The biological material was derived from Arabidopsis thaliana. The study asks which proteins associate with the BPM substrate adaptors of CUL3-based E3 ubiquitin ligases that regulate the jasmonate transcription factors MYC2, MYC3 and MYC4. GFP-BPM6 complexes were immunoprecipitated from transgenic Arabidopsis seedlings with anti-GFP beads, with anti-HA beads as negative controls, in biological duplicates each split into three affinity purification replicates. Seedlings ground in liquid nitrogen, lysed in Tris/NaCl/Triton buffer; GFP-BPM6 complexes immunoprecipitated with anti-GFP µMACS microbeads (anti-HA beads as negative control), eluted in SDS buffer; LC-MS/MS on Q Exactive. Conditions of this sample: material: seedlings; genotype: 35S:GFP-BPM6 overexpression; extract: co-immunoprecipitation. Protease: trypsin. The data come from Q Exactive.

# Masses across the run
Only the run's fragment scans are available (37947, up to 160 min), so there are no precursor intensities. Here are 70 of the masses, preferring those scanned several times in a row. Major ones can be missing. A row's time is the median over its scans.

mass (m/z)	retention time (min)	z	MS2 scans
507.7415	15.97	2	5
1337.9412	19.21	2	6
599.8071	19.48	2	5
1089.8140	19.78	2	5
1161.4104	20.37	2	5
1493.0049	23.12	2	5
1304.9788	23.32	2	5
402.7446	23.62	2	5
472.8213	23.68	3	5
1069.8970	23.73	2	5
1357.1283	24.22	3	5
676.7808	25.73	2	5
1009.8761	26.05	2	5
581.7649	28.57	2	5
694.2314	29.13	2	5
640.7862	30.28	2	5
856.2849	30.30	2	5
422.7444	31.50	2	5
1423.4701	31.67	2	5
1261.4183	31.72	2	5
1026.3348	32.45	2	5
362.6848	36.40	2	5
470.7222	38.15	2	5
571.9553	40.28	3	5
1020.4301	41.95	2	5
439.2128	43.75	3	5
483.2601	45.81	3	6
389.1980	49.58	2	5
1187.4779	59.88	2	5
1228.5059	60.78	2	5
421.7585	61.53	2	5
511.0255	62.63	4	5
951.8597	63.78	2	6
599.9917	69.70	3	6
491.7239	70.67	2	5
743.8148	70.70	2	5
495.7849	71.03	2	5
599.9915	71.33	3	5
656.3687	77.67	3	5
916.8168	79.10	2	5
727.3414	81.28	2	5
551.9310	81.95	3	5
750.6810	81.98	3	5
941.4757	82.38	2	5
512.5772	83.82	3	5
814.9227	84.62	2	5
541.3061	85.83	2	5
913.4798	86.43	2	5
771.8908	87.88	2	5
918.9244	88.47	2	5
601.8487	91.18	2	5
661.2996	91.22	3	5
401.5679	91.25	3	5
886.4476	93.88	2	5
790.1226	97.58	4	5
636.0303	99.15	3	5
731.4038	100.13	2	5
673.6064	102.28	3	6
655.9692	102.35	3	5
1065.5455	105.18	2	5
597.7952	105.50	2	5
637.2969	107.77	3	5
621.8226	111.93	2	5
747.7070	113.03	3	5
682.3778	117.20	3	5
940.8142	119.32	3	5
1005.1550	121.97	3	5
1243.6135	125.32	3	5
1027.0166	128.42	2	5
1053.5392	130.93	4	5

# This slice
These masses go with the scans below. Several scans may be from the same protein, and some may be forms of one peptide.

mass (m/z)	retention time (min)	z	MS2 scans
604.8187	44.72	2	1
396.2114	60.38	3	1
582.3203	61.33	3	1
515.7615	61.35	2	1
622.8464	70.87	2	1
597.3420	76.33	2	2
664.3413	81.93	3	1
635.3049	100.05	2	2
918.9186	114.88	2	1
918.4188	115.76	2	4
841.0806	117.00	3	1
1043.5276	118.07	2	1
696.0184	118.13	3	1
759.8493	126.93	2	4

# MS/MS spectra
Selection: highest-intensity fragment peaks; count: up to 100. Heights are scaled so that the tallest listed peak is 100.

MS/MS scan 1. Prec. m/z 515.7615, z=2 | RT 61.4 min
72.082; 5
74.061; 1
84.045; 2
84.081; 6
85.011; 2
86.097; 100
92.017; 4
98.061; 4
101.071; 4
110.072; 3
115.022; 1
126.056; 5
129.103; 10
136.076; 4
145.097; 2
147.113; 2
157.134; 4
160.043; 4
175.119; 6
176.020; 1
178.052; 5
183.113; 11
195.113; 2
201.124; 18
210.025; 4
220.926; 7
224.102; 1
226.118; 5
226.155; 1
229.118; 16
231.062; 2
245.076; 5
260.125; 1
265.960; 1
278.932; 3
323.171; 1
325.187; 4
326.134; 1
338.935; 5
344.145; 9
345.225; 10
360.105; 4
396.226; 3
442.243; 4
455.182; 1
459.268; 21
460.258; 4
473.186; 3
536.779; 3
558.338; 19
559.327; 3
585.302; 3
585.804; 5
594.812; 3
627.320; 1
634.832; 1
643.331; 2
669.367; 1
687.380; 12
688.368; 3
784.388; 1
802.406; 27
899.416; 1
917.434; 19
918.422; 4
Hits:
1) LDDEVNGLR [high, 99%]
Protein: COP1-interactive protein 1 (CIP1, F4JZY1)
Peak annotations:
ion	m/z
imm L/I	86.097
y7	802.406
y4	459.268
y8	917.434
y5	558.338
a2	201.124
b2	229.118
y6	687.380
y3	345.225
b3	344.145
y1	175.119
int(DE)	245.076
imm V	72.082
int(DDE)	360.105
y4-17	442.243
b4	473.186
imm E-18	84.045
int(DD)	231.062
y6-18	669.367
b3-18	326.134
y8-18	899.416
b4-18	455.182
y7-18	784.388

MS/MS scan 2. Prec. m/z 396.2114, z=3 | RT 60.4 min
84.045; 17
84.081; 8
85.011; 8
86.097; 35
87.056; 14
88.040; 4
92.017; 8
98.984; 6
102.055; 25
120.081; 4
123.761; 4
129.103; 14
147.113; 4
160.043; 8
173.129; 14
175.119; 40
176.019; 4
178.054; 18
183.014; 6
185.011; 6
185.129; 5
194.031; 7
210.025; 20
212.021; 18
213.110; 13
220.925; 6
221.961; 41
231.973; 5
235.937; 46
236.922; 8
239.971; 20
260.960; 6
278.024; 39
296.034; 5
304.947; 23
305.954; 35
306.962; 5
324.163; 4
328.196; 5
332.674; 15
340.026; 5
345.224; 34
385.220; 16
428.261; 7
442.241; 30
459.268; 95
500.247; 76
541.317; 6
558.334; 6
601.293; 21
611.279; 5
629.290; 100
Compared with scan 1, this peptide measures about 156.10 Da heavier. The peaks in common include that scan's y1, y3, y4 and y5. Shifted by that mass: that scan's b2 to 385.220 (b3 here), b3 to 500.247 (b4 here), b4 to 629.290 (b5 here).
Hits:
1) RLDDEVNGLR [high, 99%]
Protein: COP1-interactive protein 1 (CIP1, F4JZY1)
Peak annotations:
ion	m/z
b5	629.290
y4	459.268
b4	500.247
y1	175.119
imm L/I	86.097
y3	345.224
y4-17	442.241
imm E	102.055
a5	601.293
imm E-18	84.045
b3	385.220
imm N	87.056
y5	558.334
y3-17	328.196
b5-18	611.279
imm D	88.040

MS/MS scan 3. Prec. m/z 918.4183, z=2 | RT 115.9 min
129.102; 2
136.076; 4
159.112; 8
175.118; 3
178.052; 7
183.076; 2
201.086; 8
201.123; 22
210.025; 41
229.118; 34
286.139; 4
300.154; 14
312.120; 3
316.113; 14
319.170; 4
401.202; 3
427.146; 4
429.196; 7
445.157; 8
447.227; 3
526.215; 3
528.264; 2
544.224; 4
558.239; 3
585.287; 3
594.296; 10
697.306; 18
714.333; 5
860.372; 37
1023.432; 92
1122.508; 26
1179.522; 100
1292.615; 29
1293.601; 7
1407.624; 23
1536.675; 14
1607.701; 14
Hits:
1) EVAEDHSSNVQGRHDR [fairly high, 90%]
Protein: Uncharacterized protein (AXX17_At1g67330, A0A178W9K2)
Peak annotations:
ion	m/z
b2	229.118
y11	1292.615
y12	1407.624
a2	201.123
b3	300.154
y14	1607.701
y13	1536.675
int(AED)	316.113
b4	429.196
b5	544.224
a4	401.202
b5-18	526.215
y1	175.118

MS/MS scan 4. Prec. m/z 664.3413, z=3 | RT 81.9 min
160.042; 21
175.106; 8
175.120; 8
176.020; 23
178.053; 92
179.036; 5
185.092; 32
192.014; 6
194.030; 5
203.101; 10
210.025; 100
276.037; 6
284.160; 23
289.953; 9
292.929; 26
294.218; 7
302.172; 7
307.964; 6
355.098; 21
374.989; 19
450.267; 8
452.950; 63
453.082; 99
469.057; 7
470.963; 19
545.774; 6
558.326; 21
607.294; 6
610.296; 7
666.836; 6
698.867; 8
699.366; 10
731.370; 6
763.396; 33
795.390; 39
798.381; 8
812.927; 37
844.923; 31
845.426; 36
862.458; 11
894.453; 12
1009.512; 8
Hits:
1) TTVVEQLEAQNREM[Oxidation]VAR as its M+1 isotope [fairly high, 90%]
Protein: COP1-interactive protein 1 (CIP1, F4JZY1)
Peak annotations:
ion	m/z
y13^2	795.390
y14-64^2	812.927
y14^2 13C	845.426
b2-18	185.092
y14^2	844.923
b3-18	284.160
y15^2	894.453
y15-64^2	862.458
b2	203.101
a2	175.106
y1	175.120
y10^2	610.296
b3	302.172
y11^2	666.836
y9^2	545.774

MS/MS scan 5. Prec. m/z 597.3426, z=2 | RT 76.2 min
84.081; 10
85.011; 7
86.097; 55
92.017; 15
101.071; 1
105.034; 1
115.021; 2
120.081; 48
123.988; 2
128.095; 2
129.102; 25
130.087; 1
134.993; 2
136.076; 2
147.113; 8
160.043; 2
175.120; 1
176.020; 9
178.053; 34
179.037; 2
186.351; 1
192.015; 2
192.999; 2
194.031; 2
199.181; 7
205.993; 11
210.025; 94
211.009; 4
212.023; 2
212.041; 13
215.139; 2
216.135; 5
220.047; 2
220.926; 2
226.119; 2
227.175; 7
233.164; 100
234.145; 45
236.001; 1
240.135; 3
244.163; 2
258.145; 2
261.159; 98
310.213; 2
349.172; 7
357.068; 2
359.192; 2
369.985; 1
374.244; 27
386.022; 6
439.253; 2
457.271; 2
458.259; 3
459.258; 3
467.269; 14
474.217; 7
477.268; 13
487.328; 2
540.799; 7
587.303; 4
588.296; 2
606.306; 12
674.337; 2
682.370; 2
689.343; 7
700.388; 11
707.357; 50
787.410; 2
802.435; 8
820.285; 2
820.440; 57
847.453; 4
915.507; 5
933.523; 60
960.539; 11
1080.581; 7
Hits:
1) LFLLTEKDSK [high, 99%]
Protein: COP1-interactive protein 1 (CIP1, F4JZY1)
Peak annotations:
ion	m/z
a2	233.164
b2	261.159
y8	933.523
y7	820.440
imm L/I	86.097
y6	707.357
imm F	120.081
y2	234.145
b3	374.244
y1-18	129.102
y8^2	467.269
y4	477.268
y5	606.306
b8	960.539
imm K-17	84.081
y1	147.113
y7-18	802.435
y9^2	540.799
int(LL-28)	199.181
int(TEKD)	474.217
y6-18	689.343
int(LL)	227.175
y3	349.172
y8-18	915.507
y2-18	216.135
y4-18	459.258
int(EK-18)	240.135
y8-18^2	458.259
int(TEK)	359.192
int(EK)	258.145
int(LT)	215.139
b4	487.328
y5-18	588.296
y1-17	130.087

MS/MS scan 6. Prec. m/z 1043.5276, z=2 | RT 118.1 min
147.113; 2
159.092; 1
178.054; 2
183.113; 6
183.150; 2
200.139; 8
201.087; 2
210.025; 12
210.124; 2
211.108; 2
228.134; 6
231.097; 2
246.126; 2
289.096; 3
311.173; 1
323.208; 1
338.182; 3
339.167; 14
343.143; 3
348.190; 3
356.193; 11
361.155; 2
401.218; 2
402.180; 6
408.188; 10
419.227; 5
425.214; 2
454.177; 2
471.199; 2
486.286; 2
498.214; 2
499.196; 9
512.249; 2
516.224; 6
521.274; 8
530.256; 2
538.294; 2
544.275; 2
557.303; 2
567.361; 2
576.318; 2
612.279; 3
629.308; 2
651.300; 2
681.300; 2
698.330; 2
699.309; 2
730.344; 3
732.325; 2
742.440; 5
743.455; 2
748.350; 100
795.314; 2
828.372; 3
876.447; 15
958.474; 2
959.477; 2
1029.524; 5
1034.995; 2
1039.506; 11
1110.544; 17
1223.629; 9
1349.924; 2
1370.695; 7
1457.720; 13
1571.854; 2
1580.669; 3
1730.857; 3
Hits:
1) QVQC[Carbamidomethyl]ISFIAYKPPSFTEA [fairly high, 90%]
Protein: Ribulose bisphosphate carboxylase small subunit 2B, chloroplastic (RBCS-2B, P10797) (or a close relative)
Peak annotations:
ion	m/z
y7	748.350
y10	1110.544
y8	876.447
b3-17	339.167
y13	1457.720
y9	1039.506
b3	356.193
b4-17	499.196
y11	1223.629
a2	200.139
y12	1370.695
b2	228.134
b4	516.224
int(QC[Carbamidomethyl]I)	402.180
int(SFIA)	419.227
b9-18	1029.524
y15	1730.857
b3-18	338.182
int(QC[Carbamidomethyl])	289.096
y7-18	730.344
int(C[Carbamidomethyl]IS-18)	343.143
int(ISF)	348.190
b5-17	612.279
y6	651.300
b5	629.308
precursor-17^2	1034.995
b2-17	211.108
int(TE)	231.097
b6-17	699.309
int(C[Carbamidomethyl]IS)	361.155
b8-18	958.474
b2-18	210.124
b6-18	698.330
y2-18	201.087
b4-18	498.214
int(KPP)	323.208

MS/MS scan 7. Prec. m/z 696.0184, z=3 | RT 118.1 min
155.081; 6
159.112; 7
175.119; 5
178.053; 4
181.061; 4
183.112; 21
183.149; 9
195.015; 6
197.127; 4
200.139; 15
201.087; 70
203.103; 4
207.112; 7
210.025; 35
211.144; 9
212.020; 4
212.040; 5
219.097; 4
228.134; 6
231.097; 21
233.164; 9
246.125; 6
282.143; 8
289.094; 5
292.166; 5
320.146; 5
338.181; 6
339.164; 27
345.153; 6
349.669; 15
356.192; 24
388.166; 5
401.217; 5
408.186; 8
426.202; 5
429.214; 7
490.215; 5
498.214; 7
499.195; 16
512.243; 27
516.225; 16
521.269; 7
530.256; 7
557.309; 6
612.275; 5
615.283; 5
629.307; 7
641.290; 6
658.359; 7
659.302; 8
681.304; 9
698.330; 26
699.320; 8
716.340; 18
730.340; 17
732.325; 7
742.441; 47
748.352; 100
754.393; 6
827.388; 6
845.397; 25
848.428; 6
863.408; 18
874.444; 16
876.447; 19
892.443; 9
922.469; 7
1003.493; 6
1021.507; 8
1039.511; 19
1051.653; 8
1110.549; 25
Same neutral mass as scan 6, in a different charge state and at about the same time. Shared peaks include that scan's b2, b3, b4, b5, y7, y8, y9 and y10.
Hits:
1) QVQC[Carbamidomethyl]ISFIAYKPPSFTEA [high, 99%]
Protein: Ribulose bisphosphate carboxylase small subunit 2B, chloroplastic (RBCS-2B, P10797) (or a close relative)
Peak annotations:
ion	m/z
y7	748.352
y2-18	201.087
b3-17	339.164
b6-18	698.330
y10	1110.549
b7-18	845.397
b3	356.192
int(TE)	231.097
y9	1039.511
y8	876.447
b6	716.340
b7	863.408
y7-18	730.340
b4	516.225
b4-17	499.195
a2	200.139
int(PPS)	282.143
b6-17	699.320
int(PPSFTE)	659.302
y9-18	1021.507
int(PPSF)	429.214
b4-18	498.214
b5	629.307
b3-18	338.181
b2	228.134
int(QC[Carbamidomethyl])	289.094
b5-17	612.275
int(YK)	292.166
int(VQC[Carbamidomethyl])	388.166
y3	320.146
int(TE-28)	203.103
y2	219.097

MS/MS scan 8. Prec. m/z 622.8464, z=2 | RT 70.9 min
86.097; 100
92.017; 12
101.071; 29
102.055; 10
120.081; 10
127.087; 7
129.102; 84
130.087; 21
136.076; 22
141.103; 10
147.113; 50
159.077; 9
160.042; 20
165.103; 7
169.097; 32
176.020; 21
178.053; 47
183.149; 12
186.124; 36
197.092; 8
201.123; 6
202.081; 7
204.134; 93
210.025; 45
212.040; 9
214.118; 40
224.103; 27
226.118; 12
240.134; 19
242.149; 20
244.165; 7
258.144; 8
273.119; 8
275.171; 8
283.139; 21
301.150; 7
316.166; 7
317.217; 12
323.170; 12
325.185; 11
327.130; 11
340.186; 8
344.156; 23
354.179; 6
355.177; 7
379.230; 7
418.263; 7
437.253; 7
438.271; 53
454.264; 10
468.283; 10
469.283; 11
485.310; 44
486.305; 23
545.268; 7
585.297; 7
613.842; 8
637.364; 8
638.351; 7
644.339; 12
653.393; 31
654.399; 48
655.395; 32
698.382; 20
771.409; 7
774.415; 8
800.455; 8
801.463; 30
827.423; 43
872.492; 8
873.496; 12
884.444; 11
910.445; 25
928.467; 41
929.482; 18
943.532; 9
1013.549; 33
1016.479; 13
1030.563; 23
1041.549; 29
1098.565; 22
Hits:
1) GRELELETLGK [high, 99%]
Protein: COP1-interactive protein 1 (CIP1, F4JZY1)
Peak annotations:
ion	m/z
imm L/I	86.097
y2	204.134
y1-18	129.102
y1	147.113
b7	827.423
b8	928.467
y2-18	186.124
y9-18	1013.549
b9	1041.549
b8-18	910.445
b10	1098.565
y1-17	130.087
b6	698.382
y3	317.217
imm E	102.055
precursor-18^2	613.842
y4	418.263
b5	585.297

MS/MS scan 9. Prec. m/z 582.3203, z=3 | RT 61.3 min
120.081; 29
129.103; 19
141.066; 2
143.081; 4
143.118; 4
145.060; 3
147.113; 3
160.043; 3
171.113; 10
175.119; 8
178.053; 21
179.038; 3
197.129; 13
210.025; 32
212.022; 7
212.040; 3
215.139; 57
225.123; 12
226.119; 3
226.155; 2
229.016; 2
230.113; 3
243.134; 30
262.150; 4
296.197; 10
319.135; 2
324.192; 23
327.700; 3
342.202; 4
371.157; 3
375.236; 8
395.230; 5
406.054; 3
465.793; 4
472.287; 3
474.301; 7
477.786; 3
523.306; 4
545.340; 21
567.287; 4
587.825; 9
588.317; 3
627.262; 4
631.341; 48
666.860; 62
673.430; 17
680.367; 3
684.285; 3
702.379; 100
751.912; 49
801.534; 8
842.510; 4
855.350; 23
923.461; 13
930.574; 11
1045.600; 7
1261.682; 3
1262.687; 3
Hits:
1) ELVAASEDEKKAVLSR [high, 99%]
Protein: Protein disulfide-isomerase like 2-1 (PDIL2-1, O22263)
Peak annotations:
ion	m/z
y13^2	702.379
y12^2	666.860
a2	215.139
y14^2	751.912
y11^2	631.341
b2	243.134
b3-18	324.192
y5	545.340
y6	673.430
b2-18	225.123
y8	930.574
int(VA)	171.113
y10^2	587.825
y3	375.236
y1	175.119
y7	801.534
y9	1045.600
y4	474.301
b4-18	395.230
int(VA-28)	143.118
y8^2	465.793
int(AA)	143.081
y2	262.150
y9^2	523.306
b3	342.202
y11 13C	1262.687
y11	1261.682
int(AAS)	230.113

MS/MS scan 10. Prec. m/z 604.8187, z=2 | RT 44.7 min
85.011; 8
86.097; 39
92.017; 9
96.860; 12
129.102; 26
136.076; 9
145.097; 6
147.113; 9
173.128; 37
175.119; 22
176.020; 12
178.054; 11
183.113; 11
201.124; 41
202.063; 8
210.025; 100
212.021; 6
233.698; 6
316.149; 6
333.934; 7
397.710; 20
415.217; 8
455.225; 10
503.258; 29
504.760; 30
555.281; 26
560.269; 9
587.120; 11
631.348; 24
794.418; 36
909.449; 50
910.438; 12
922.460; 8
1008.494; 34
Hits:
1) VTVDYKEAQR [high, 99%]
Protein: COP1-interactive protein 1 (CIP1, F4JZY1)
Peak annotations:
ion	m/z
y7	909.449
b2	201.124
a2	173.128
y6	794.418
y8^2	504.760
y4	503.258
y9^2	555.281
y5	631.348
y1	175.119
y6^2	397.710
b2-18	183.113
y7^2	455.225
b5-18	560.269
imm Y	136.076
b4	415.217
int(TVD)	316.149

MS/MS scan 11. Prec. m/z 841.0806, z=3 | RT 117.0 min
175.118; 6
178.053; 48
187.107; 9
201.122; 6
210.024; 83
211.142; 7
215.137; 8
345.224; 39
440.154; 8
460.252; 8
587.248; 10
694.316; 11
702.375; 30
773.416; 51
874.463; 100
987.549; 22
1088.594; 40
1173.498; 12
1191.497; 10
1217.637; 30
Hits:
1) LEDNDKQSSSSIETLTAEIDGLR [fairly high, 90%]
Protein: COP1-interactive protein 1 (CIP1, F4JZY1)
Peak annotations:
ion	m/z
y8	874.463
y7	773.416
y10	1088.594
y3	345.224
y11	1217.637
y6	702.375
y9	987.549
b11-18	1173.498
b11-18^2	587.248
b11	1191.497
y4	460.252
a2	215.137
int(SI)	201.122
y1	175.118

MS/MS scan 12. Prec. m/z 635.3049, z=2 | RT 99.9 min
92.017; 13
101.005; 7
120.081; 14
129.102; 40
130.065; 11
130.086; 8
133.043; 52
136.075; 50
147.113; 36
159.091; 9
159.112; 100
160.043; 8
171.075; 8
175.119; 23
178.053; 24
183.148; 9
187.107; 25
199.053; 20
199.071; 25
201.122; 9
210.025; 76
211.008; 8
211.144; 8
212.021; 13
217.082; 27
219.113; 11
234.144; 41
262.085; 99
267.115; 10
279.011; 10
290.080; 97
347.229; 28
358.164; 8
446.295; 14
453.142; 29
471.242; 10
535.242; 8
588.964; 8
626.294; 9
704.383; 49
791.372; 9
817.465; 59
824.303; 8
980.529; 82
Hits:
1) C[Carbamidomethyl]EYLEEVLSK [high, 99%]
Protein: COP1-interactive protein 1 (CIP1, F4JZY1)
Peak annotations:
ion	m/z
a2	262.085
b2	290.080
y8	980.529
y7	817.465
a1	133.043
imm Y	136.075
y6	704.383
y2	234.144
y1-18	129.102
y1	147.113
b3	453.142
y3	347.229
y4	446.295
int(LEEV)	471.242
precursor-18^2	626.294
int(LS)	201.122
int(EYLE)	535.242
y1-17	130.086

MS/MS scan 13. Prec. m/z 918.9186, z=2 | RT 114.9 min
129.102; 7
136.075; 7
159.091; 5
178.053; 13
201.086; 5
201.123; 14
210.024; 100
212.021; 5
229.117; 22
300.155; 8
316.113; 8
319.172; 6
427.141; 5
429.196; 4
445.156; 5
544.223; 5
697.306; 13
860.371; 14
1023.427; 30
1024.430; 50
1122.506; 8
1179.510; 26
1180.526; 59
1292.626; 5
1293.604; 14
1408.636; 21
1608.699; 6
Hits:
1) EVAEDHSSN[Deamidated]VQGRHDR [very low, 30%]
2) EVAEDHSSNVQ[Deamidated]GRHDR [very low, 30%]
Same sequence; the site is what is uncertain.
Protein: Uncharacterized protein (AXX17_At1g67330, A0A178W9K2), if the peptide is right
Peak annotations (first sequence):
ion	m/z
b2	229.117
y12	1408.636
a2	201.123
y11	1293.604
b13-17^2	697.306
b3	300.155
int(AED)	316.113
y14	1608.699
b5	544.223
b4	429.196

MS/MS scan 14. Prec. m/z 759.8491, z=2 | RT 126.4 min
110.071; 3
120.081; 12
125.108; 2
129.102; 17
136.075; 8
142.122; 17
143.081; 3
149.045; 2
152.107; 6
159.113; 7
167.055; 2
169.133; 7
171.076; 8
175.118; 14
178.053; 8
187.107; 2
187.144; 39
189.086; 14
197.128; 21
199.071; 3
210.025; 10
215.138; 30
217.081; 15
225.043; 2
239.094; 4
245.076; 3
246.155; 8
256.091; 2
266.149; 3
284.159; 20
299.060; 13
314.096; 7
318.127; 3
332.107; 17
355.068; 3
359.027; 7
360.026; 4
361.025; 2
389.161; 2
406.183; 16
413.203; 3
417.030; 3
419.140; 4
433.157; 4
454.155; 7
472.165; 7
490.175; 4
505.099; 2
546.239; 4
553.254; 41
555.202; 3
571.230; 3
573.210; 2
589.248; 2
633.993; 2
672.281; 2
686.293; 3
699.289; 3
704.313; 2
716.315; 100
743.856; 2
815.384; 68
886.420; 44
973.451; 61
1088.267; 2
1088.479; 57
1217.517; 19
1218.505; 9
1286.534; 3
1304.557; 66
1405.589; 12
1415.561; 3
Hits: no confident match

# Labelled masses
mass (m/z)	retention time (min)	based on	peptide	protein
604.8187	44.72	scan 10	VTVDYKEAQR	CIP1
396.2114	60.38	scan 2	RLDDEVNGLR	CIP1
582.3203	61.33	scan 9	ELVAASEDEKKAVLSR	PDIL2-1
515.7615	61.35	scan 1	LDDEVNGLR	CIP1
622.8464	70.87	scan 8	GRELELETLGK	CIP1
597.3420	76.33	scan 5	LFLLTEKDSK	CIP1
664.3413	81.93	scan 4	TTVVEQLEAQNREM[Oxidation]VAR as its M+1 isotope	CIP1
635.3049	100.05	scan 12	C[Carbamidomethyl]EYLEEVLSK	CIP1
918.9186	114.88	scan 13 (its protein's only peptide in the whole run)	EVAEDHSSN[Deamidated]VQGRHDR (only a guess)	Uncharacterized protein (A0A178W9K2), if the peptide is right (rests on one peptide)
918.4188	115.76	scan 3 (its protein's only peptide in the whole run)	EVAEDHSSNVQGRHDR	Uncharacterized protein (A0A178W9K2) (rests on one peptide)
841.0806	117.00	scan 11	LEDNDKQSSSSIETLTAEIDGLR	CIP1
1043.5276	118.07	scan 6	QVQC[Carbamidomethyl]ISFIAYKPPSFTEA	RBCS-2B (or a close relative)
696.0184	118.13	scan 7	QVQC[Carbamidomethyl]ISFIAYKPPSFTEA	RBCS-2B (or a close relative)
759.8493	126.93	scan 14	unknown	-

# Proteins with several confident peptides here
- Scans 1, 2, 4, 5, 8, 10, 11 and 12: 8 peptides of COP1-interactive protein 1 (CIP1, F4JZY1). These scans cover residues 1014-1023, 1060-1076, 1098-1120, 1150-1159, 1220-1230, 1340-1349 and 1563-1572 of its 1586 residues.